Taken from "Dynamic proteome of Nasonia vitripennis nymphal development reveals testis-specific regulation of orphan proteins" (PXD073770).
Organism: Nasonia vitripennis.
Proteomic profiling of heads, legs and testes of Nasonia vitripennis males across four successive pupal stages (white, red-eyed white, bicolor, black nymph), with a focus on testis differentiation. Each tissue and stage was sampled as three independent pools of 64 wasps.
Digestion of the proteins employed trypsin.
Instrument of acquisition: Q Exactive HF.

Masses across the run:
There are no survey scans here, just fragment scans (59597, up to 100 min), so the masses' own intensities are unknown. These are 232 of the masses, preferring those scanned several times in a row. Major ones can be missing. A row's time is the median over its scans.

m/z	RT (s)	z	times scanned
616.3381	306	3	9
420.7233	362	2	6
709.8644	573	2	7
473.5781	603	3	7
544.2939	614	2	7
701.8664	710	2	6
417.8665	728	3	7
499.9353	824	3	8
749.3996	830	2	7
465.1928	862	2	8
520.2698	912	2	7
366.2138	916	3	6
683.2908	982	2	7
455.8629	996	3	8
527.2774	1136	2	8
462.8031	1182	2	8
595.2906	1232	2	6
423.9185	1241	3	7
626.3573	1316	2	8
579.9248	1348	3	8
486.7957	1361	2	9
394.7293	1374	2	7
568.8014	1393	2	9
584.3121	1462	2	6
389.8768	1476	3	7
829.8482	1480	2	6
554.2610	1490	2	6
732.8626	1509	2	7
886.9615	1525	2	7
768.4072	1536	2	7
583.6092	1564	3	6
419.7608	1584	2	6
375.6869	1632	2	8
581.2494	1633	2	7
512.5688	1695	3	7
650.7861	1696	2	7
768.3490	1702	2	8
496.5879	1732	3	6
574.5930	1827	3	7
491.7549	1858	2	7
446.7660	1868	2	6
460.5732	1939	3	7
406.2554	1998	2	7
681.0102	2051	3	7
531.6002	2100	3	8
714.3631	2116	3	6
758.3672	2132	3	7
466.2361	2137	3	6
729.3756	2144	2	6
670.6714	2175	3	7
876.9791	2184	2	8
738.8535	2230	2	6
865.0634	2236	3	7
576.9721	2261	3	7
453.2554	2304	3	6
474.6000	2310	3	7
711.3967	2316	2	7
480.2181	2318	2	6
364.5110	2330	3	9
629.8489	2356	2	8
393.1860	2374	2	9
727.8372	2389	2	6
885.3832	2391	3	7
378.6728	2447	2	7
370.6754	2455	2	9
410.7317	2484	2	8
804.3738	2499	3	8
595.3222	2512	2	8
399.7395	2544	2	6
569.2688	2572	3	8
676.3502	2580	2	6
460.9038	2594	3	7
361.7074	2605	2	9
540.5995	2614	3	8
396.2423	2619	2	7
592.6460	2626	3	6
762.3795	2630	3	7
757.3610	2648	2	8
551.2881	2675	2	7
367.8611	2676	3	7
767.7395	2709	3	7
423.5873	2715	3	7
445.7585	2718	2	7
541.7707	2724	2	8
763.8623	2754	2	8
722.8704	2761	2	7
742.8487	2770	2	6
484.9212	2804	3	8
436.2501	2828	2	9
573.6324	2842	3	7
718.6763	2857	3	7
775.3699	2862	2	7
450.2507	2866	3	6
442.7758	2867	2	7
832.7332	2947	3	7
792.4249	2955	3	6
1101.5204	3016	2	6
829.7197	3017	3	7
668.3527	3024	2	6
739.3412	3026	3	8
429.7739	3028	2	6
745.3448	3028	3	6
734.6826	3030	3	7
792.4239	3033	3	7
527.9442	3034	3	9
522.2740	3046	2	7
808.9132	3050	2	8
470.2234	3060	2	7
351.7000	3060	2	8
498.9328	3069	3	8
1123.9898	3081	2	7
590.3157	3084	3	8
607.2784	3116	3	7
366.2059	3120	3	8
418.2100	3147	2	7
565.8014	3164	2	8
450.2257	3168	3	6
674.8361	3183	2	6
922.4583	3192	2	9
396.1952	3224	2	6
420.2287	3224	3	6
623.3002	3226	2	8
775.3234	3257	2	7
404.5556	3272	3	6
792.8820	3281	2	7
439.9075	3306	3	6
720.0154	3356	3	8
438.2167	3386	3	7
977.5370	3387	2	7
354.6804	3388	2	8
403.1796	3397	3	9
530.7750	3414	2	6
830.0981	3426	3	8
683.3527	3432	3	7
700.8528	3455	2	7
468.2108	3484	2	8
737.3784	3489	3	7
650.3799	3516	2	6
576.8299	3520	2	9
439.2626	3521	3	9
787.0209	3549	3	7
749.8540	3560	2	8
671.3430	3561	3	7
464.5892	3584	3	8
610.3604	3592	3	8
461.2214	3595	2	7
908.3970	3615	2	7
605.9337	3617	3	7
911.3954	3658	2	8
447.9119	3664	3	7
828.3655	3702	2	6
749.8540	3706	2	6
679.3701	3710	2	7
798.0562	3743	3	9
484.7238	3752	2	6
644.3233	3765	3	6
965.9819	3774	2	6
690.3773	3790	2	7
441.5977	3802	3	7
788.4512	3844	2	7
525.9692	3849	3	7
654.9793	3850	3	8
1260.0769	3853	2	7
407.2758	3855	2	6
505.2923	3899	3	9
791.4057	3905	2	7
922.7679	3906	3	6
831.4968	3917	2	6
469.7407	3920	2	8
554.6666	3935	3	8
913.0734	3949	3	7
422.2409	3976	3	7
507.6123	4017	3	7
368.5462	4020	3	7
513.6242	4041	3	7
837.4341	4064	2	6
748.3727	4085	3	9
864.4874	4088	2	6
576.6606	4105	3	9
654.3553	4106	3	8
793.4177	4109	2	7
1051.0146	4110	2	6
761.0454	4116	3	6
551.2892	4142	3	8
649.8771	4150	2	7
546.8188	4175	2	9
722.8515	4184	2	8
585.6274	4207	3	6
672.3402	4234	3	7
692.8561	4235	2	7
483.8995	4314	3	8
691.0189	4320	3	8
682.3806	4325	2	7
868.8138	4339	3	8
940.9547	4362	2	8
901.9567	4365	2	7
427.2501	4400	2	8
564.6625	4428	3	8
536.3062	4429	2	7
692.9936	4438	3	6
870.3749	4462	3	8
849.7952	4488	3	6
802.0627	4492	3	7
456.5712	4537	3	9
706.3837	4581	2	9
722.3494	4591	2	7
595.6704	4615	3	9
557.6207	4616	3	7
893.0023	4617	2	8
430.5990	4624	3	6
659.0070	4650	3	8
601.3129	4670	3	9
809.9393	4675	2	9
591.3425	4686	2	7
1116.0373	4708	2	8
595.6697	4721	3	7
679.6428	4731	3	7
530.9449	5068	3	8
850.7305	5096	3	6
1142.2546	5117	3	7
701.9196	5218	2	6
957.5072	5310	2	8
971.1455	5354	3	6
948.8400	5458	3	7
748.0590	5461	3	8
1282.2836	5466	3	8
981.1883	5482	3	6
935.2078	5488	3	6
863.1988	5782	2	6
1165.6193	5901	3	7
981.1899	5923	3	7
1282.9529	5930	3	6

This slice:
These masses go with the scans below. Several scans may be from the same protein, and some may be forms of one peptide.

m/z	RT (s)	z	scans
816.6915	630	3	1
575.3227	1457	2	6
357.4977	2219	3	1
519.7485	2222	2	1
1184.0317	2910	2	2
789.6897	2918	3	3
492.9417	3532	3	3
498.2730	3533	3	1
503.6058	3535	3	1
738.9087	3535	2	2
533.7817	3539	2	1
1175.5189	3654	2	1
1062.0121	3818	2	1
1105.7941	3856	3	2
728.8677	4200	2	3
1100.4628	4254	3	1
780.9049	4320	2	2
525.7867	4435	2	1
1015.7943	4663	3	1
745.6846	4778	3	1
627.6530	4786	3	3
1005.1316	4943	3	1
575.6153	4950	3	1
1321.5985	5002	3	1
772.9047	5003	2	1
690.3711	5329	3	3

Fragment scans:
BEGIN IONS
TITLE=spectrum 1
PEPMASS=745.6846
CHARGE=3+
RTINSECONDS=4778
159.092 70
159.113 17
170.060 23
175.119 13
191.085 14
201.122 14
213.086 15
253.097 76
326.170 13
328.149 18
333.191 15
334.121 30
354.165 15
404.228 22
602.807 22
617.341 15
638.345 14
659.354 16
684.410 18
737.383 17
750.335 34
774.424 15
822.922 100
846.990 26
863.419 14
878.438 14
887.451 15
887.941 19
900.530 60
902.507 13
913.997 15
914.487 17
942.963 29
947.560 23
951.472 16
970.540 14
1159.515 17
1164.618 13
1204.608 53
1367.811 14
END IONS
Marked peaks: 333.191 -> y2 +WK; 404.228 -> y3 +A; 1204.608 -> y10; 602.807 -> y10++; 659.354 -> y11++ +I; 822.922 -> y14++ +PTE; 951.472 -> y16++ +QE; 334.121 -> b2 +WM(ox); 878.438 -> y15-H2O++; 942.963 -> y16-NH3++; 328.149 -> internal EPT; 159.092 -> W immonium
Candidate: WM(ox)QEPTEIPGLRDFDAWK
Match probability: 90%
Competing matches: -

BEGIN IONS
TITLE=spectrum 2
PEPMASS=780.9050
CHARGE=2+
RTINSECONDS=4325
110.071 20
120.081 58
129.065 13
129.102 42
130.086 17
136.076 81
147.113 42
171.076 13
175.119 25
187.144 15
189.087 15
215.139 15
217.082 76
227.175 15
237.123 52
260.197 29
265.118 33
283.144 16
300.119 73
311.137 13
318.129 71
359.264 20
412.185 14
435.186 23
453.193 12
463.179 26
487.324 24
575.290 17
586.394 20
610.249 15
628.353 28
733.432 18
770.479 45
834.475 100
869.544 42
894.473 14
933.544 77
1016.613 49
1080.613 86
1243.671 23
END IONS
Marked peaks: 147.113 -> y1 +K; 260.197 -> y2 +L; 359.264 -> y3 +V; 487.324 -> y4 +Q; 586.394 -> y5 +V; 733.432 -> y6 +M(ox); 834.475 -> y7 +T; 933.544 -> y8 +V; 1080.613 -> y9 +F; 1243.671 -> y10 +Y; 217.082 -> b2 +TD; 318.129 -> b3 +T; 129.102 -> y1-H2O; 130.086 -> y1-NH3; 770.479 -> y7-CH4SO; 869.544 -> y8-CH4SO; 1016.613 -> y9-CH4SO; 300.119 -> b3-H2O; 463.179 -> b4-H2O; 610.249 -> b5-H2O; 189.087 -> a2; 237.123 -> internal TY-CO; 265.118 -> internal TY; 283.144 -> internal YF-CO; 311.137 -> internal YF; 412.185 -> internal TYF; 120.081 -> F immonium; 136.076 -> Y immonium
Candidate: TDTYFVTM(ox)VQVLK
Match probability: 99%
Competing matches: -

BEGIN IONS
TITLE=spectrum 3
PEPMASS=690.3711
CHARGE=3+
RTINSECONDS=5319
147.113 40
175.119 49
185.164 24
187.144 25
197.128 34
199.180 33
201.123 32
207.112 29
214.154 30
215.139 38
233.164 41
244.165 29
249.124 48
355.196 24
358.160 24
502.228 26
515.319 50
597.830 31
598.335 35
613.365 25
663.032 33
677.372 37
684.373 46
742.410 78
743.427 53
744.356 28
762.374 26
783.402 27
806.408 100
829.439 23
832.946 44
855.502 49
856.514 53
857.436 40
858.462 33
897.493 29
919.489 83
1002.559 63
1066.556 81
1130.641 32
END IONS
Marked peaks: 175.119 -> y1 +R; 677.372 -> y5; 806.408 -> y6 +E; 919.489 -> y7 +I; 1066.556 -> y8 +F; 597.830 -> y9++ +K; 832.946 -> y13++; 598.335 -> y14+++ +K; 762.374 -> b6; 613.365 -> y5-CH4SO; 742.410 -> y6-CH4SO; 1002.559 -> y8-CH4SO; 502.228 -> b4-H2O; 744.356 -> b6-H2O; 857.436 -> b7-H2O; 249.124 -> a2; 684.373 -> precursor-H2O+++; 358.160 -> internal DEL
Candidate: EFKDELIKFIEEM(ox)LLR
Match probability: 99%
Competing matches: -

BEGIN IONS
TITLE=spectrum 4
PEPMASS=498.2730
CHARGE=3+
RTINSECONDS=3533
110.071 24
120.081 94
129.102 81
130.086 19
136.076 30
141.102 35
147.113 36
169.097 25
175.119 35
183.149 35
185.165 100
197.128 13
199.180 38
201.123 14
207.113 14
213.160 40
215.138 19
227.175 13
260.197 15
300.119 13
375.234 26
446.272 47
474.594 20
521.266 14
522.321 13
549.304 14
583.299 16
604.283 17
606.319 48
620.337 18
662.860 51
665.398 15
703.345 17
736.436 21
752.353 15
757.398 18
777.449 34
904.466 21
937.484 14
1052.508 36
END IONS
Marked peaks: 147.113 -> y1 +K; 260.197 -> y2 +L; 549.304 -> y4 +SW(ox); 620.337 -> y5 +A; 757.398 -> y6 +H; 904.466 -> y7 +F; 521.266 -> y8++ +H; 606.319 -> y10++ +GL; 662.860 -> y11++ +L; 474.594 -> y12+++ +P; 169.097 -> b2 +AP; 129.102 -> y1-H2O; 130.086 -> y1-NH3; 141.102 -> a2; 110.071 -> H immonium; 120.081 -> F immonium
Candidate: APLGLHFHASW(ox)LK
Match probability: 70%
Competing matches: -

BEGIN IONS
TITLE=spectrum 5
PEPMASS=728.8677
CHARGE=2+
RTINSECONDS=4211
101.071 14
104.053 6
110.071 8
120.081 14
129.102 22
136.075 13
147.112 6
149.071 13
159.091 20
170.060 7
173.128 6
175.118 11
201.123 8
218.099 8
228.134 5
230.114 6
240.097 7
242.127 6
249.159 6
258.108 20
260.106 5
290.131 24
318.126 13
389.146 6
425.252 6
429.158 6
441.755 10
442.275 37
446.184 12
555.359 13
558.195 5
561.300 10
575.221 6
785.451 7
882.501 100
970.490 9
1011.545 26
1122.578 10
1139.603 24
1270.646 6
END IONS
Marked peaks: 175.118 -> y1 +R; 442.275 -> y4 +PGL; 555.359 -> y5 +I; 785.451 -> y7 +TE; 882.501 -> y8 +P; 441.755 -> y8++; 1011.545 -> y9 +E; 1139.603 -> y10 +Q; 1270.646 -> y11 +M; 318.126 -> b2 +WM; 446.184 -> b3 +Q; 575.221 -> b4 +E; 425.252 -> y4-NH3; 1122.578 -> y10-NH3; 561.300 -> y10-H2O++; 429.158 -> b3-NH3; 558.195 -> b4-NH3; 290.131 -> a2; 230.114 -> internal QE-CO; 240.097 -> internal QE-H2O; 258.108 -> internal QE; 260.106 -> internal MQ; 389.146 -> internal MQE; 101.071 -> Q immonium; 104.053 -> M immonium; 159.091 -> W immonium
Candidate: WMQEPTEIPGLR
Match probability: 99%
Competing matches: -

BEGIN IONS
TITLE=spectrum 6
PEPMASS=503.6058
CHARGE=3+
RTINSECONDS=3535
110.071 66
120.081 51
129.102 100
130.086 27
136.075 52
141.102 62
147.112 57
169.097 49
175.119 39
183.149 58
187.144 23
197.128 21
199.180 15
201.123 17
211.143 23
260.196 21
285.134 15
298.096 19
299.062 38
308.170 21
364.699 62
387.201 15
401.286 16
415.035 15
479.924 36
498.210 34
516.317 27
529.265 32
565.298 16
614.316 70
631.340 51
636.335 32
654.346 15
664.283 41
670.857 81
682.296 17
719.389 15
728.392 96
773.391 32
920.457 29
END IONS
Marked peaks: 147.112 -> y1 +K; 260.196 -> y2 +L; 565.298 -> y4 +SW(diox); 636.335 -> y5 +A; 773.391 -> y6 +H; 387.201 -> y6++; 920.457 -> y7 +F; 529.265 -> y8++ +H; 614.316 -> y10++ +GL; 670.857 -> y11++ +L; 719.389 -> y12++ +P; 479.924 -> y12+++; 169.097 -> b2 +AP; 129.102 -> y1-H2O; 130.086 -> y1-NH3; 141.102 -> a2; 183.149 -> internal PL-CO; 211.143 -> internal PL; 285.134 -> internal HF; 308.170 -> internal GLH; 110.071 -> H immonium; 120.081 -> F immonium
Candidate: APLGLHFHASW(diox)LK
Match probability: 85%
Competing matches: -

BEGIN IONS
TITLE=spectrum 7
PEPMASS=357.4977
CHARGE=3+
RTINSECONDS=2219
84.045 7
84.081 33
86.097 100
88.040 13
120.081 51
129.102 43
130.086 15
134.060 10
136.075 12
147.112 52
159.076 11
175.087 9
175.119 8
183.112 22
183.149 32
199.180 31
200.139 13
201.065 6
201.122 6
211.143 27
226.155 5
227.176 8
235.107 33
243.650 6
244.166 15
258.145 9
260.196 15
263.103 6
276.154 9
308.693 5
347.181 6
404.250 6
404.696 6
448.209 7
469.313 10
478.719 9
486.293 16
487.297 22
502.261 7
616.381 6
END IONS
Marked peaks: 147.112 -> y1 +K; 276.154 -> y2 +E; 404.250 -> y3 +K; 347.181 -> y5++ +AW(diox); 404.696 -> y6++ +D; 263.103 -> b2 +DF; 129.102 -> y1-H2O; 130.086 -> y1-NH3; 258.145 -> y2-H2O; 88.040 -> a1; 235.107 -> a2; 84.045 -> E-H2O immonium; 84.081 -> K-NH3 immonium; 120.081 -> F immonium
Candidate: DFDAW(diox)KEK
Match probability: 90%
Competing matches: -

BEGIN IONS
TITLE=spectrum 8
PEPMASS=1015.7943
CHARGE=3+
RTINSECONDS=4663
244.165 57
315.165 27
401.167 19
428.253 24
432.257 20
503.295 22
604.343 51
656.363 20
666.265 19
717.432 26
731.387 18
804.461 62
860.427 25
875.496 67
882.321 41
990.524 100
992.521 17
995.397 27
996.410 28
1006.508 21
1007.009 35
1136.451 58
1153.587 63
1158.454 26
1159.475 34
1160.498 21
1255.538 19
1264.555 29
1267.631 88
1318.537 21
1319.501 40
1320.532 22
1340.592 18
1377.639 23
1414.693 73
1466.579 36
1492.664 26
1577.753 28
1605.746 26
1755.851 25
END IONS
Marked peaks: 432.257 -> y4; 503.295 -> y5 +A; 604.343 -> y6 +T; 717.432 -> y7 +I; 804.461 -> y8 +S; 875.496 -> y9 +A; 990.524 -> y10 +D; 1153.587 -> y11 +Y; 1267.631 -> y12 +N; 1414.693 -> y13 +F; 1577.753 -> y14 +Y; 731.387 -> b7; 860.427 -> b8 +E
Candidate: VGGNKQFEM(ox)M(ox)ADQYFNYDASITASLGR
Match probability: 99%
Competing matches: -

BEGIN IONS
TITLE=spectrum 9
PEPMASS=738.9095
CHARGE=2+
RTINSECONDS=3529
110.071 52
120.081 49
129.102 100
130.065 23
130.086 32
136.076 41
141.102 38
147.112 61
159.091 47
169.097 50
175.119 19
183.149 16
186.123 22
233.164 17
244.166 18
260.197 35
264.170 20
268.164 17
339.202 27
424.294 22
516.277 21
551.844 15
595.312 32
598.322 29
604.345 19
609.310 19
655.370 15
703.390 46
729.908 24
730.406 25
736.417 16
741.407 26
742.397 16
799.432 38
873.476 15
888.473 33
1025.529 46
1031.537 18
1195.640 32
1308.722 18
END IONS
Compared with scan 6, this peptide measures about 31.99 Da lighter. Shared peaks include scan 6's b2, y1 and y2. Moved by the same mass, divided by the ion's charge: that scan's y5 to 604.345, y6 to 741.407, y7 to 888.473, y10++ to 598.322, y12++ to 703.390.
Marked peaks: 147.112 -> y1 +K; 260.197 -> y2 +L; 604.345 -> y5 +ASW; 741.407 -> y6 +H; 888.473 -> y7 +F; 1025.529 -> y8 +H; 1195.640 -> y10 +GL; 598.322 -> y10++; 1308.722 -> y11 +L; 703.390 -> y12++ +P; 169.097 -> b2 +AP; 339.202 -> b4 +LG; 736.417 -> b7 +LHF; 873.476 -> b8 +H; 1031.537 -> b10 +AS; 516.277 -> b10++; 609.310 -> b11++ +W; 129.102 -> y1-H2O; 130.086 -> y1-NH3; 264.170 -> b3-H2O; 141.102 -> a2; 729.908 -> precursor-H2O++; 268.164 -> internal PLG; 110.071 -> H immonium; 120.081 -> F immonium; 159.091 -> W immonium; 730.406 -> precursor-H2O++ iso1
Candidate: APLGLHFHASWLK
Match probability: 99%
Competing matches: -

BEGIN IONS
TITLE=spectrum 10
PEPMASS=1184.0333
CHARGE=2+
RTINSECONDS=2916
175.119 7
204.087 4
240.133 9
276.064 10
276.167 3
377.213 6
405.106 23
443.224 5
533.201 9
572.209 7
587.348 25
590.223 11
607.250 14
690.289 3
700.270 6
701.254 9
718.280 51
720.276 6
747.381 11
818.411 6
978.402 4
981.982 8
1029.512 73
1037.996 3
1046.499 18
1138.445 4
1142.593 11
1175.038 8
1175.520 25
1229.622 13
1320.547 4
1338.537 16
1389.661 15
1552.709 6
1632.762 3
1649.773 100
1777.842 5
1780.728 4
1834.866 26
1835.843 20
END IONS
Marked peaks: 175.119 -> y1 +R; 276.167 -> y2 +T; 377.213 -> y3 +T; 587.348 -> y5 +PL; 747.381 -> y6 +C(cam); 818.411 -> y7 +A; 1029.512 -> y9 +PN; 1142.593 -> y10 +L; 1229.622 -> y11 +S; 1389.661 -> y12 +C(cam); 1552.709 -> y13 +Y; 1649.773 -> y14 +P; 1777.842 -> y15 +Q; 1834.866 -> y16 +G; 981.982 -> y17++ +K; 1046.499 -> y18++ +E; 276.064 -> b2 +C(cam)D; 405.106 -> b3 +E; 533.201 -> b4 +K; 590.223 -> b5 +G; 718.280 -> b6 +Q; 978.402 -> b8 +PY; 1338.537 -> b11 +C(cam)SL; 1780.728 -> b15; 1632.762 -> y14-NH3; 1037.996 -> y18-NH3++; 572.209 -> b5-H2O; 700.270 -> b6-H2O; 701.254 -> b6-NH3; 1320.547 -> b11-H2O; 690.289 -> a6; 1175.038 -> precursor-H2O++; 1175.520 -> precursor-NH3++; 443.224 -> internal EKGQ
Candidate: C(cam)DEKGQPYC(cam)SLPNAC(cam)PLTTR
Match probability: 99%
Competing matches: -

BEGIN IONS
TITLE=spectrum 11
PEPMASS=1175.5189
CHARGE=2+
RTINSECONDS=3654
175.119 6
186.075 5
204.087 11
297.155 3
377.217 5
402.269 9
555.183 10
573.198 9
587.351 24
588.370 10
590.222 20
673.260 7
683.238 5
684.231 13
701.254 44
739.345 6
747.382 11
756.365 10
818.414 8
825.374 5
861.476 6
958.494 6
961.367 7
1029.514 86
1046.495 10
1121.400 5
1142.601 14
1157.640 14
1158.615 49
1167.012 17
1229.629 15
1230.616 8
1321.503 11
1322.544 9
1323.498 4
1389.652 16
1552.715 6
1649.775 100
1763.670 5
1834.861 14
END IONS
Against scan 10, this peptide measures about 17.03 Da lighter. Recurring here: scan 10's y9, y10, y11, y12, y13, y14, y16 and y18++. Shifted by that mass: that scan's b5 to 573.198, b6 to 701.254, b8 to 961.367, b11 to 1321.503, b15 to 1763.670.
Marked peaks: 175.119 -> y1 +R; 377.217 -> y3 +TT; 587.351 -> y5 +PL; 747.382 -> y6 +C(cam); 818.414 -> y7 +A; 1029.514 -> y9 +PN; 1142.601 -> y10 +L; 1229.629 -> y11 +S; 1389.652 -> y12 +C(cam); 1552.715 -> y13 +Y; 1649.775 -> y14 +P; 1834.861 -> y16 +GQ; 1046.495 -> y18++ +EK; 573.198 -> b5; 701.254 -> b6 +Q; 961.367 -> b8 +PY; 1121.400 -> b9 +C(cam); 1321.503 -> b11 +SL; 1763.670 -> b15; 555.183 -> b5-H2O; 683.238 -> b6-H2O; 684.231 -> b6-NH3; 673.260 -> a6; 1167.012 -> precursor-NH3++
Candidate: C(pyrocam)DEKGQPYC(cam)SLPNAC(cam)PLTTR
Match probability: 70%
Competing matches: -

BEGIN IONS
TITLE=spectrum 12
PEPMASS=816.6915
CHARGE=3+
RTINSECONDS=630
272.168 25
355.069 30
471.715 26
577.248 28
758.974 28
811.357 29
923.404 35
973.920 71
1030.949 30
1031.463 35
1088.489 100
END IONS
Marked peaks: 577.248 -> y5; 471.715 -> y8++ +HLD; 923.404 -> y16++; 973.920 -> y17++ +T; 1030.949 -> y18++ +N; 1088.489 -> y19++ +D
Candidate: SANDNTNQESTTDKHLDDNNSK
Match probability: 90%
Competing matches: -

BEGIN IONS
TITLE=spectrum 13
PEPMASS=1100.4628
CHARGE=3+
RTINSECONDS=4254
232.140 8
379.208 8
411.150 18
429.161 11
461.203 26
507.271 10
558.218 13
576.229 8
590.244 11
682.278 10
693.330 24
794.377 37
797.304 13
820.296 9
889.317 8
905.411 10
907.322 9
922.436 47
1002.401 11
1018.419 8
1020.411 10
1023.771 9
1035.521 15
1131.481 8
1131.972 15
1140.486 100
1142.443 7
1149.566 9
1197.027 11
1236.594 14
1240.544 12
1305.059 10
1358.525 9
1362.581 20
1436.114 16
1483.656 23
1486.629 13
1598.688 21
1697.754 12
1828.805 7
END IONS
Marked peaks: 232.140 -> y2 +GR; 379.208 -> y3 +F; 507.271 -> y4 +Q; 693.330 -> y6 +GE; 794.377 -> y7 +T; 922.436 -> y8 +Q; 1035.521 -> y9 +I; 1149.566 -> y10 +N; 1236.594 -> y11 +S; 1483.656 -> y13 +SC(cam); 1598.688 -> y14 +D; 1697.754 -> y15 +V; 1828.805 -> y16 +M; 1140.486 -> y20++; 1197.027 -> y21++ +L; 1240.544 -> y22++ +S; 1305.059 -> y23++ +E; 1362.581 -> y24++ +D; 1436.114 -> y25++ +F; 1486.629 -> y26++ +T; 1023.771 -> y27+++ +P; 429.161 -> b4; 576.229 -> b5 +F; 820.296 -> b7 +DE; 907.322 -> b8 +S; 1020.411 -> b9 +L; 905.411 -> y8-NH3; 1131.481 -> y20-H2O++; 1131.972 -> y20-NH3++; 411.150 -> b4-H2O; 558.218 -> b5-H2O; 889.317 -> b8-H2O; 1002.401 -> b9-H2O; 461.203 -> internal DPTF; 590.244 -> internal PTFDE; 682.278 -> internal PGC(cam)HMV
Candidate: DDPTFDESLPGC(cam)HMVDSC(cam)SNIQTGEQFGR
Match probability: 99%
Competing matches: -

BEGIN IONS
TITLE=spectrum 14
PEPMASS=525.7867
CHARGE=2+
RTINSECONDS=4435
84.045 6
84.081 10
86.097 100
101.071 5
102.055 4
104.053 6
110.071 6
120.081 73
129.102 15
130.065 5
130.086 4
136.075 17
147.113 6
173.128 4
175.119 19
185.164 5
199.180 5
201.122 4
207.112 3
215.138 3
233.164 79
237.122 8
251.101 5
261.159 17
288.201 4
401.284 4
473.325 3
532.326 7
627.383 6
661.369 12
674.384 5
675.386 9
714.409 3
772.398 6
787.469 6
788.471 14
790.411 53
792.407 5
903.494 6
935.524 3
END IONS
Marked peaks: 175.119 -> y1 +R; 288.201 -> y2 +L; 401.284 -> y3 +L; 532.326 -> y4 +M; 661.369 -> y5 +E; 790.411 -> y6 +E; 903.494 -> y7 +I; 261.159 -> b2 +FI; 772.398 -> y6-H2O; 233.164 -> a2; 84.045 -> E-H2O immonium; 86.097 -> L/I immonium; 102.055 -> E immonium; 104.053 -> M immonium; 120.081 -> F immonium
Candidate: FIEEMLLR
Match probability: 99%
Competing matches: -

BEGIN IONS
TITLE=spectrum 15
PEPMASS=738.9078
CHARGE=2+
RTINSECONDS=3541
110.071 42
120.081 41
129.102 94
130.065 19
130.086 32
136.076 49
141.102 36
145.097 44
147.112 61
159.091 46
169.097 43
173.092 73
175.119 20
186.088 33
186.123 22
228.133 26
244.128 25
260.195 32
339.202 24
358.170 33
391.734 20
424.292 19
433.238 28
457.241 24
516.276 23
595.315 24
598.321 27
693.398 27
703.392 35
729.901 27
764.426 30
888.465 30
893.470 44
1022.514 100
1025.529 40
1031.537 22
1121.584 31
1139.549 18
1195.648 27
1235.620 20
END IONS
The same precursor as scan 9 and at about the same time. Shared peaks include scan 9's b10++, y1, y2, y7, y8, y10, y10++ and y12++.
Marked peaks: 147.112 -> y1 +K; 260.195 -> y2 +L; 888.465 -> y7; 1025.529 -> y8 +H; 1195.648 -> y10 +GL; 598.321 -> y10++; 703.392 -> y12++ +PL; 169.097 -> b2 +AP; 339.202 -> b4 +LG; 1031.537 -> b10; 516.276 -> b10++; 129.102 -> y1-H2O; 130.086 -> y1-NH3; 1121.584 -> y9-NH3; 141.102 -> a2; 729.901 -> precursor-H2O++; 110.071 -> H immonium; 120.081 -> F immonium; 159.091 -> W immonium
Candidate: APLGLHFHASWLK
Match probability: 99%
Competing matches: -
Further peaks fit a co-eluting peptide: TAANVEEAFINTAK [z=2] - 173.092 -> b2; 244.128 -> b3; 358.170 -> b4; 433.238 -> y4; 457.241 -> b5; 764.426 -> y7; 893.470 -> y8; 1022.514 -> y9; 1235.620 -> y11

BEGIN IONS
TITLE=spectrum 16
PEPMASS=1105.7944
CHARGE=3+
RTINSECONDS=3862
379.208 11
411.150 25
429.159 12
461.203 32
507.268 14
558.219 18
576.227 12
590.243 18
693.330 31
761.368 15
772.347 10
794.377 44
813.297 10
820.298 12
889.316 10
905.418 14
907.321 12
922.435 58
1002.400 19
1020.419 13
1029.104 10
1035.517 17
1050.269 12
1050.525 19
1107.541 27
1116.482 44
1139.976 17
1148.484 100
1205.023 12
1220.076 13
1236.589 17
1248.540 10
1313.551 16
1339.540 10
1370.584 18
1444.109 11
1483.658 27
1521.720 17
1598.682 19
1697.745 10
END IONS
Against scan 13, the neutral mass is about 15.99 Da heavier. Recurring here: scan 13's y6, y7, y8, y9, y11, y13, y14 and y15. Shifted by that mass, divided by the ion's charge: scan 13's y20++ to 1148.484, y21++ to 1205.023, y22++ to 1248.540, y24++ to 1370.584, y25++ to 1444.109.
Marked peaks: 379.208 -> y3 +FGR; 507.268 -> y4 +Q; 693.330 -> y6 +GE; 794.377 -> y7 +T; 922.435 -> y8 +Q; 1035.517 -> y9 +I; 1236.589 -> y11 +SN; 1483.658 -> y13 +SC(cam); 1598.682 -> y14 +D; 1697.745 -> y15 +V; 1148.484 -> y20++; 1205.023 -> y21++ +L; 1248.540 -> y22++ +S; 1370.584 -> y24++ +DE; 1444.109 -> y25++ +F; 1029.104 -> y27+++ +PT; 429.159 -> b4; 576.227 -> b5 +F; 820.298 -> b7 +DE; 907.321 -> b8 +S; 1020.419 -> b9 +L; 905.418 -> y8-NH3; 1116.482 -> y20-CH4SO++; 1139.976 -> y20-NH3++; 411.150 -> b4-H2O; 558.219 -> b5-H2O; 889.316 -> b8-H2O; 1002.400 -> b9-H2O; 461.203 -> internal DPTF; 590.243 -> internal PTFDE
Candidate: DDPTFDESLPGC(cam)HM(ox)VDSC(cam)SNIQTGEQFGR
Match probability: 99%
Competing matches: -

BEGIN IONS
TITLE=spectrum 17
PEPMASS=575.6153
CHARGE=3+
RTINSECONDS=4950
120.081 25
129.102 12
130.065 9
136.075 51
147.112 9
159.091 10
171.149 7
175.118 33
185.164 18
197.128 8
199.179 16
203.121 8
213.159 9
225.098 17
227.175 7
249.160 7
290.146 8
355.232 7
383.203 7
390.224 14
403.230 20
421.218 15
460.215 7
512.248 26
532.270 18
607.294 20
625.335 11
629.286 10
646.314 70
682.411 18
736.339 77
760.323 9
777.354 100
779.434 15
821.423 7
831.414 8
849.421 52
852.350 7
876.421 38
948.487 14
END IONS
Marked peaks: 175.118 -> y1 +R; 290.146 -> y2 +D; 403.230 -> y3 +L; 532.270 -> y4 +E; 646.314 -> y5 +N; 777.354 -> y6 +M; 876.421 -> y7 +V; 225.098 -> b2 +SH; 421.218 -> b4 +PV; 607.294 -> b5 +W; 736.339 -> b6 +E; 849.421 -> b7 +I; 948.487 -> b8 +V; 629.286 -> y5-NH3; 760.323 -> y6-NH3; 831.414 -> b7-H2O; 821.423 -> a7; 185.164 -> internal IV-CO; 197.128 -> internal PV; 213.159 -> internal IV; 512.248 -> internal PVWE; 625.335 -> internal PVWEI; 159.091 -> W immonium
Candidate: SHPVWEIVMNELDR
Match probability: 90%
Competing matches: -

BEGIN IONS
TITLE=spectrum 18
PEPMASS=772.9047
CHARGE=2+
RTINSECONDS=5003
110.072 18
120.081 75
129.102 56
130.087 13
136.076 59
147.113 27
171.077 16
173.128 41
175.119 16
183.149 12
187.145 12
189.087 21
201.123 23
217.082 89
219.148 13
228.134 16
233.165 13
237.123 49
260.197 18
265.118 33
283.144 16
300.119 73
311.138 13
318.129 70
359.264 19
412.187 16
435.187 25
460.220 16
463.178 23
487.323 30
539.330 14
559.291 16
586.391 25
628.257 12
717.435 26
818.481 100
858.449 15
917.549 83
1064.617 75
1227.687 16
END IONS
Against scan 2, this peptide measures about 16.00 Da lighter. Recurring here: that scan's b2, b3, y1, y2, y3, y4 and y5. Moved by the same mass: scan 2's y6 to 717.435, y7 to 818.481, y8 to 917.549, y9 to 1064.617, y10 to 1227.687.
Marked peaks: 147.113 -> y1 +K; 260.197 -> y2 +L; 359.264 -> y3 +V; 487.323 -> y4 +Q; 586.391 -> y5 +V; 717.435 -> y6 +M; 818.481 -> y7 +T; 917.549 -> y8 +V; 1064.617 -> y9 +F; 1227.687 -> y10 +Y; 217.082 -> b2 +TD; 318.129 -> b3 +T; 628.257 -> b5 +YF; 129.102 -> y1-H2O; 130.087 -> y1-NH3; 300.119 -> b3-H2O; 463.178 -> b4-H2O; 189.087 -> a2; 173.128 -> internal VT-CO; 201.123 -> internal VT; 228.134 -> internal VQ; 237.123 -> internal TY-CO; 265.118 -> internal TY; 283.144 -> internal YF-CO; 311.138 -> internal YF; 412.187 -> internal TYF; 460.220 -> internal TMVQ; 120.081 -> F immonium; 136.076 -> Y immonium
Candidate: TDTYFVTMVQVLK
Match probability: 99%
Competing matches: -

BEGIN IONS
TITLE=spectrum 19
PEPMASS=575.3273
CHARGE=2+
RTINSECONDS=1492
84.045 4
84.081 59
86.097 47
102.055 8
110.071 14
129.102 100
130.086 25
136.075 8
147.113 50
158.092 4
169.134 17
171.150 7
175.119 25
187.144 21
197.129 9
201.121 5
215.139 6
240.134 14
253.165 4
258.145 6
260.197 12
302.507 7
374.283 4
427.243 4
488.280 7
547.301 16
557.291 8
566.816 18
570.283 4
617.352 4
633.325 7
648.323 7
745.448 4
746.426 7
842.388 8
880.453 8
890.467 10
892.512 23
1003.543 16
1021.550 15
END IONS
Marked peaks: 147.113 -> y1 +K; 260.197 -> y2 +I; 617.352 -> y5 +DEL; 745.448 -> y6 +K; 892.512 -> y7 +F; 1021.550 -> y8 +E; 258.145 -> b2 +KE; 648.323 -> b5 +FKD; 890.467 -> b7 +EL; 1003.543 -> b8 +I; 129.102 -> y1-H2O; 130.086 -> y1-NH3; 240.134 -> b2-H2O; 566.816 -> precursor-NH3++; 84.045 -> E-H2O immonium; 84.081 -> K-NH3 immonium; 86.097 -> L/I immonium; 102.055 -> E immonium
Candidate: KEFKDELIK
Match probability: 99%
Competing matches: -

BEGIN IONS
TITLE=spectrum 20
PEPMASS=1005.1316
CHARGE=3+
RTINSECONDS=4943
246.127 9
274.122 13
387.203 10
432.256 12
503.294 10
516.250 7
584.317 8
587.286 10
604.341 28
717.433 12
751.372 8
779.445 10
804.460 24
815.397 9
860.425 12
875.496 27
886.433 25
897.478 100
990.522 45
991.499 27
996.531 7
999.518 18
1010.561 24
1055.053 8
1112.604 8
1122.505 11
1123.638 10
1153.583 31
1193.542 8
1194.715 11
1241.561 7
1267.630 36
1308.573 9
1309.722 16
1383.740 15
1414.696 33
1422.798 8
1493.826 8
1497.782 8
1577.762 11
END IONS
Against scan 8, this peptide measures about 31.99 Da lighter. Shared peaks include scan 8's y7, y8, y9, y10, y11, y12, y13 and y14.
Marked peaks: 432.256 -> y4; 503.294 -> y5 +A; 604.341 -> y6 +T; 717.433 -> y7 +I; 804.460 -> y8 +S; 875.496 -> y9 +A; 990.522 -> y10 +D; 1153.583 -> y11 +Y; 1267.630 -> y12 +N; 1414.696 -> y13 +F; 1577.762 -> y14 +Y; 584.317 -> b6; 860.425 -> b8 +FE; 1122.505 -> b10 +MM; 1193.542 -> b11 +A; 1308.573 -> b12 +D
Candidate: VGGNKQFEMMADQYFNYDASITASLGR
Match probability: 99%
Competing matches: -
Further peaks fit a co-eluting peptide: C(cam)LIEALDAILPPSRPTDK [z=2] - 274.122 -> b2; 387.203 -> b3; 516.250 -> b4; 587.286 -> b5; 815.397 -> b7; 886.433 -> b8; 897.478 -> y8; 999.518 -> b9; 1010.561 -> y9; 1112.604 -> b10; 1422.798 -> y13; 1493.826 -> y14

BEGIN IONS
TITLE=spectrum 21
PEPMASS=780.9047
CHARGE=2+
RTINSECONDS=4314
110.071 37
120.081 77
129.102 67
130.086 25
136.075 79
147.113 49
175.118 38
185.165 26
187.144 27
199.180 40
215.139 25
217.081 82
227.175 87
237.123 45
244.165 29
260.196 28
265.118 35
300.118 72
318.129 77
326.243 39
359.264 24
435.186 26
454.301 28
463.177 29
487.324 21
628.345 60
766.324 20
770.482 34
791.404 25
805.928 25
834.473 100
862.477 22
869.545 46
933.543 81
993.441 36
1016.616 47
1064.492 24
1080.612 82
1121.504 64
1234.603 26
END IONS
Same precursor as scan 2 and at about the same time. Shared peaks include that scan's b3, y1, y2, y3, y4, y7, y8 and y9.
Marked peaks: 147.113 -> y1 +K; 260.196 -> y2 +L; 359.264 -> y3 +V; 487.324 -> y4 +Q; 834.473 -> y7 +TM(ox)V; 933.543 -> y8 +V; 1080.612 -> y9 +F; 217.081 -> b2 +TD; 318.129 -> b3 +T; 129.102 -> y1-H2O; 130.086 -> y1-NH3; 869.545 -> y8-CH4SO; 1016.616 -> y9-CH4SO; 300.118 -> b3-H2O; 463.177 -> b4-H2O; 237.123 -> internal TY-CO; 265.118 -> internal TY; 120.081 -> F immonium; 136.075 -> Y immonium
Candidate: TDTYFVTM(ox)VQVLK
Match probability: 99%
Competing matches: -

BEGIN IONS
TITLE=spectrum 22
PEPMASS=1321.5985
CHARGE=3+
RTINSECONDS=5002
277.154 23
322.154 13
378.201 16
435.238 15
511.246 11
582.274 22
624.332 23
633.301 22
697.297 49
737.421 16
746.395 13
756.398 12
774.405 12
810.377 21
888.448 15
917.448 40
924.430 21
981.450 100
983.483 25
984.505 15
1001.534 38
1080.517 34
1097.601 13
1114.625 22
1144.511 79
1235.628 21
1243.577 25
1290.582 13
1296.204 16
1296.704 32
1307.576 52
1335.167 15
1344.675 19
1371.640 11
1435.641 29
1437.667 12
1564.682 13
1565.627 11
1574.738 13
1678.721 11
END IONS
Marked peaks: nothing assigned
Candidate: not identified

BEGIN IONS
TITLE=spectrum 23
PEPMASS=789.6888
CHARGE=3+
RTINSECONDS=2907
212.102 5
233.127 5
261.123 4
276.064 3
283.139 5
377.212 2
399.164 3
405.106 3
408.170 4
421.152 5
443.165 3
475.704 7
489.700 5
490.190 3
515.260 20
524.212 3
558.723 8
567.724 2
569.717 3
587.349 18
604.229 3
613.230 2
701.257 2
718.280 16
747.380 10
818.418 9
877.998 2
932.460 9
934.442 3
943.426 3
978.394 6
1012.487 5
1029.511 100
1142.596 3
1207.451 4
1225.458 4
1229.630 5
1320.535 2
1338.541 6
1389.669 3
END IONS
The same neutral mass as scan 10, in a different charge state and at about the same time. The peaks in common include that scan's y3, y5, y6, y7, y9, y10, y11 and y12.
Marked peaks: 377.212 -> y3 +TTR; 587.349 -> y5 +PL; 747.380 -> y6 +C(cam); 818.418 -> y7 +A; 932.460 -> y8 +N; 1029.511 -> y9 +P; 515.260 -> y9++; 1142.596 -> y10 +L; 1229.630 -> y11 +S; 1389.669 -> y12 +C(cam); 276.064 -> b2 +C(cam)D; 405.106 -> b3 +E; 718.280 -> b6 +KGQ; 408.170 -> b7++ +P; 978.394 -> b8 +Y; 489.700 -> b8++; 569.717 -> b9++ +C(cam); 1225.458 -> b10 +S; 613.230 -> b10++; 1338.541 -> b11 +L; 1012.487 -> y9-NH3; 701.257 -> b6-NH3; 399.164 -> b7-H2O++; 1207.451 -> b10-H2O; 604.229 -> b10-H2O++; 1320.535 -> b11-H2O; 212.102 -> internal PN; 233.127 -> internal PY-CO; 261.123 -> internal PY; 283.139 -> internal GQP; 421.152 -> internal PYC(cam); 524.212 -> internal YC(cam)SL
Candidate: C(cam)DEKGQPYC(cam)SLPNAC(cam)PLTTR
Match probability: 99%
Competing matches: -

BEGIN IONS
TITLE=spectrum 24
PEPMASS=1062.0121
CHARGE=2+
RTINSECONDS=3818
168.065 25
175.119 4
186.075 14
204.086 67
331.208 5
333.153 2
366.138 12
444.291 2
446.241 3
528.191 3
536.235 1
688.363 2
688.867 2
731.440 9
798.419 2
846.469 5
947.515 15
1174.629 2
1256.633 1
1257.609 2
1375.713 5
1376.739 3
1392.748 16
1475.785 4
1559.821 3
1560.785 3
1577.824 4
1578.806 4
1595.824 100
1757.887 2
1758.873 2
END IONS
Marked peaks: 175.119 -> y1 +R; 331.208 -> y3 +GV; 444.291 -> y4 +I; 731.440 -> y7 +SSI; 846.469 -> y8 +D; 947.515 -> y9 +T; 1174.629 -> y11 +NI; 333.153 -> b3 +FAN; 446.241 -> b4 +I; 168.065 -> ox HexNAc-2H2O; 186.075 -> ox HexNAc-H2O; 204.086 -> ox HexNAc; 366.138 -> ox HexHexNAc; 528.191 -> ox Hex2HexNAc; 798.419 -> Y1++; 1392.748 -> Y0; 1595.824 -> Y1
Candidate: FAN(HexNAc2Hex2)ITDSSIIGVR
Match probability: 90%
Competing matches: -

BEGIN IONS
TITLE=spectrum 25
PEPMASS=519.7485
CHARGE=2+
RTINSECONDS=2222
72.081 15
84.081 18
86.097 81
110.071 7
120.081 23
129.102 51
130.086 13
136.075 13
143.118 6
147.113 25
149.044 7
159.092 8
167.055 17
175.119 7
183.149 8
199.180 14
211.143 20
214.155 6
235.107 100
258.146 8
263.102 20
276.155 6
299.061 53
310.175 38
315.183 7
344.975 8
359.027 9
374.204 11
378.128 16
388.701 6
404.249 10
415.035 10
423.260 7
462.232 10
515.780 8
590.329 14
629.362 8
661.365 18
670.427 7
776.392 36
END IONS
Relative to scan 7, the neutral mass is about 31.99 Da lighter. Shared peaks include scan 7's b2, y1, y2 and y3. Shifted by that mass, divided by the ion's charge: that scan's y6++ to 388.701.
Marked peaks: 147.113 -> y1 +K; 276.155 -> y2 +E; 404.249 -> y3 +K; 590.329 -> y4 +W; 661.365 -> y5 +A; 776.392 -> y6 +D; 388.701 -> y6++; 462.232 -> y7++ +F; 263.102 -> b2 +DF; 378.128 -> b3 +D; 129.102 -> y1-H2O; 130.086 -> y1-NH3; 258.146 -> y2-H2O; 235.107 -> a2; 315.183 -> internal WK; 84.081 -> K-NH3 immonium; 120.081 -> F immonium; 159.092 -> W immonium
Candidate: DFDAWKEK
Match probability: 99%
Competing matches: -

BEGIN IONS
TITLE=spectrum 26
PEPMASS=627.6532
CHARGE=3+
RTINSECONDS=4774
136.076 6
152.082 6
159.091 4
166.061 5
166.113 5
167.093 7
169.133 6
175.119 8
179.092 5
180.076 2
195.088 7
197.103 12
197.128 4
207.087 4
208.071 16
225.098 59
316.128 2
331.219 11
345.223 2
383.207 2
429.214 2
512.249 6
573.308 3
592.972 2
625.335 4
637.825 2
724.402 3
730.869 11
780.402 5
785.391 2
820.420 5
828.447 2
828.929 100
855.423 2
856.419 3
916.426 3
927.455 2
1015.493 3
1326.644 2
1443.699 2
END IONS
Marked peaks: 175.119 -> y1 +R; 331.219 -> y2 +R; 166.113 -> y2++; 573.308 -> y9++; 637.825 -> y10++ +E; 730.869 -> y11++ +W; 780.402 -> y12++ +V; 828.929 -> y13++ +P; 225.098 -> b2 +SH; 785.391 -> y6-NH3; 916.426 -> y7-NH3; 1015.493 -> y8-NH3; 1443.699 -> y11-NH3; 820.420 -> y13-NH3++; 207.087 -> b2-H2O; 197.103 -> a2; 169.133 -> internal PV-CO; 197.128 -> internal PV; 316.128 -> internal WE; 383.207 -> internal PVW; 429.214 -> internal WEI; 512.249 -> internal PVWE; 625.335 -> internal PVWEI; 724.402 -> internal PVWEIV; 159.091 -> W immonium
Candidate: SHPVWEIVMNELDRR
Match probability: 99%
Competing matches: -

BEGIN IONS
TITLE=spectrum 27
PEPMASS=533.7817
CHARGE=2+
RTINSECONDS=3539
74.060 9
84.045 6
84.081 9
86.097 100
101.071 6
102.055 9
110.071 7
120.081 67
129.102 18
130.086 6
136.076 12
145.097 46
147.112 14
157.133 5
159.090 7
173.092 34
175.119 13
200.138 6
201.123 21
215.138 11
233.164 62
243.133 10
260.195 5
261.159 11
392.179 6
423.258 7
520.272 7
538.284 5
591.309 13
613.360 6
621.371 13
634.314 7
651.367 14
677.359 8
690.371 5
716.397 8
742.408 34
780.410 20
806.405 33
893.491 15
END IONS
Relative to scan 14, the neutral mass is about 15.99 Da heavier. Recurring here: scan 14's b2 and y1. Moved by the same mass: that scan's y5 to 677.359, y6 to 806.405.
Marked peaks: 175.119 -> y1 +R; 677.359 -> y5; 806.405 -> y6 +E; 261.159 -> b2 +FI; 742.408 -> y6-CH4SO; 233.164 -> a2; 215.138 -> internal IE-CO; 243.133 -> internal IE; 84.045 -> E-H2O immonium; 86.097 -> L/I immonium; 102.055 -> E immonium; 120.081 -> F immonium
Candidate: FIEEM(ox)LLR
Match probability: 90%
Competing matches: -

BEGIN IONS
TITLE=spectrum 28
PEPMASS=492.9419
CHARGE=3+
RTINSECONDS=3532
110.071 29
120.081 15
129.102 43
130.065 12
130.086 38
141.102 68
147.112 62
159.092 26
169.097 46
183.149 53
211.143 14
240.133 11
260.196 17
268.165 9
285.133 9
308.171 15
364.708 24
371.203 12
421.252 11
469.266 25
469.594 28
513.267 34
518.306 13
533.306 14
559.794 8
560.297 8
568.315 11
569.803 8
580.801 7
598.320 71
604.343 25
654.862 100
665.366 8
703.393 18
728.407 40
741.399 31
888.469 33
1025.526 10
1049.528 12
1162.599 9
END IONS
The same neutral mass as scan 9, in a different charge state and at about the same time. The peaks in common include scan 9's y1, y2, y5, y6, y7, y8, y10++ and y12++.
Marked peaks: 147.112 -> y1 +K; 260.196 -> y2 +L; 533.306 -> y4 +SW; 604.343 -> y5 +A; 741.399 -> y6 +H; 371.203 -> y6++; 888.469 -> y7 +F; 1025.526 -> y8 +H; 513.267 -> y8++; 598.320 -> y10++ +GL; 654.862 -> y11++ +L; 703.393 -> y12++ +P; 169.097 -> b2 +AP; 129.102 -> y1-H2O; 130.086 -> y1-NH3; 141.102 -> a2; 183.149 -> internal PL-CO; 211.143 -> internal PL; 268.165 -> internal PLG; 285.133 -> internal HF; 308.171 -> internal GLH; 421.252 -> internal LGLH; 518.306 -> internal PLGLH; 110.071 -> H immonium; 120.081 -> F immonium; 159.092 -> W immonium
Candidate: APLGLHFHASWLK
Match probability: 99%
Competing matches: -

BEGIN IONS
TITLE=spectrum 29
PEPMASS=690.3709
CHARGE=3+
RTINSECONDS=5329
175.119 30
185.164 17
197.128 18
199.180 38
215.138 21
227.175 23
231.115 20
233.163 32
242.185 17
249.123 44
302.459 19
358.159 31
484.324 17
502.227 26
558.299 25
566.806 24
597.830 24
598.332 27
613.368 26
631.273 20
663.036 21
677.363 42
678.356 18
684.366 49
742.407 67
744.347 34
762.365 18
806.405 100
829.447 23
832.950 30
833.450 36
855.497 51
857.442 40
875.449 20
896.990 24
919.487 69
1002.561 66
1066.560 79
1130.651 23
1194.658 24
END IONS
The same precursor as scan 3 and at about the same time. The peaks in common include that scan's y1, y5, y6, y7, y8, y9++, y13++ and y14+++.
Marked peaks: 175.119 -> y1 +R; 677.363 -> y5; 806.405 -> y6 +E; 919.487 -> y7 +I; 1066.560 -> y8 +F; 1194.658 -> y9 +K; 597.830 -> y9++; 832.950 -> y13++; 896.990 -> y14++ +K; 598.332 -> y14+++; 762.365 -> b6; 875.449 -> b7 +I; 484.324 -> y4-CH4SO; 613.368 -> y5-CH4SO; 742.407 -> y6-CH4SO; 855.497 -> y7-CH4SO; 1002.561 -> y8-CH4SO; 1130.651 -> y9-CH4SO; 502.227 -> b4-H2O; 631.273 -> b5-H2O; 744.347 -> b6-H2O; 857.442 -> b7-H2O; 566.806 -> b9-H2O++; 249.123 -> a2; 684.366 -> precursor-H2O+++; 199.180 -> internal LI-CO; 227.175 -> internal LI; 242.185 -> internal IK; 358.159 -> internal DEL; 833.450 -> y13++ iso1
Candidate: EFKDELIKFIEEM(ox)LLR
Match probability: 99%
Competing matches: -

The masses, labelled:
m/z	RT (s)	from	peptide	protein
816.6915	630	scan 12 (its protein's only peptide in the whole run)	SANDNTNQESTTDKHLDDNNSK	RRM domain-containing protein (A0A7M7QVR1) (rests on one peptide)
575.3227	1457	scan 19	KEFKDELIK	Chitin-binding type-2 domain-containing protein (A0A7M7HDI1)
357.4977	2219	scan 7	DFDAW(diox)KEK	Chitin-binding type-2 domain-containing protein (A0A7M7HDI1)
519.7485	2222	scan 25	DFDAWKEK	Chitin-binding type-2 domain-containing protein (A0A7M7HDI1)
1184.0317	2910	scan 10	C(cam)DEKGQPYC(cam)SLPNAC(cam)PLTTR	Chitin-binding type-2 domain-containing protein (A0A7M7HDI1)
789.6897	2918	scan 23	C(cam)DEKGQPYC(cam)SLPNAC(cam)PLTTR	Chitin-binding type-2 domain-containing protein (A0A7M7HDI1)
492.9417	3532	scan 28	APLGLHFHASWLK	Chitin-binding type-2 domain-containing protein (A0A7M7HDI1)
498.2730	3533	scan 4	APLGLHFHASW(ox)LK (uncertain)	Chitin-binding type-2 domain-containing protein (A0A7M7HDI1), if the peptide is right
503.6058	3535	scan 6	APLGLHFHASW(diox)LK	Chitin-binding type-2 domain-containing protein (A0A7M7HDI1)
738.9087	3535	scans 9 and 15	APLGLHFHASWLK	Chitin-binding type-2 domain-containing protein (A0A7M7HDI1)
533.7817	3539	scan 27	FIEEM(ox)LLR	Chitin-binding type-2 domain-containing protein (A0A7M7HDI1)
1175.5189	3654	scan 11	C(pyrocam)DEKGQPYC(cam)SLPNAC(cam)PLTTR (uncertain)	Chitin-binding type-2 domain-containing protein (A0A7M7HDI1), if the peptide is right
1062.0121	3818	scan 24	FAN(HexNAc2Hex2)ITDSSIIGVR	Chitin-binding type-2 domain-containing protein (A0A7M7HDI1)
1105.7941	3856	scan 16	DDPTFDESLPGC(cam)HM(ox)VDSC(cam)SNIQTGEQFGR	Chitin-binding type-2 domain-containing protein (A0A7M7HDI1)
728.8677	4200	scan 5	WMQEPTEIPGLR	Chitin-binding type-2 domain-containing protein (A0A7M7HDI1)
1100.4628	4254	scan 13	DDPTFDESLPGC(cam)HMVDSC(cam)SNIQTGEQFGR	Chitin-binding type-2 domain-containing protein (A0A7M7HDI1)
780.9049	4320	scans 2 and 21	TDTYFVTM(ox)VQVLK	Chitin-binding type-2 domain-containing protein (A0A7M7HDI1)
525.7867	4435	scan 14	FIEEMLLR	Chitin-binding type-2 domain-containing protein (A0A7M7HDI1)
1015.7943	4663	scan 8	VGGNKQFEM(ox)M(ox)ADQYFNYDASITASLGR	Chitin-binding type-2 domain-containing protein (A0A7M7HDI1)
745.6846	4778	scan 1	WM(ox)QEPTEIPGLRDFDAWK	Chitin-binding type-2 domain-containing protein (A0A7M7HDI1)
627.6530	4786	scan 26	SHPVWEIVMNELDRR	Chitin-binding type-2 domain-containing protein (A0A7M7HDI1)
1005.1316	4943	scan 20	VGGNKQFEMMADQYFNYDASITASLGR	Chitin-binding type-2 domain-containing protein (A0A7M7HDI1)
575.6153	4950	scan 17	SHPVWEIVMNELDR	Chitin-binding type-2 domain-containing protein (A0A7M7HDI1)
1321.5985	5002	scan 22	unknown	-
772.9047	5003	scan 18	TDTYFVTMVQVLK	Chitin-binding type-2 domain-containing protein (A0A7M7HDI1)
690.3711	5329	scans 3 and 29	EFKDELIKFIEEM(ox)LLR	Chitin-binding type-2 domain-containing protein (A0A7M7HDI1)

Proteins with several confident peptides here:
- Scans 1, 2, 3, 5, 6, 7, 8, 9, 10, 13, 14, 15, 16, 17, 18, 19, 20, 21, 23, 24, 25, 26, 27, 28 and 29: 14 peptides of Chitin-binding type-2 domain-containing protein (100122740, A0A7M7HDI1). These scans cover residues 292-304, 310-336, 363-406, 421-433 and 436-505 of its 539 residues. Scans 4 and 11 may belong here too.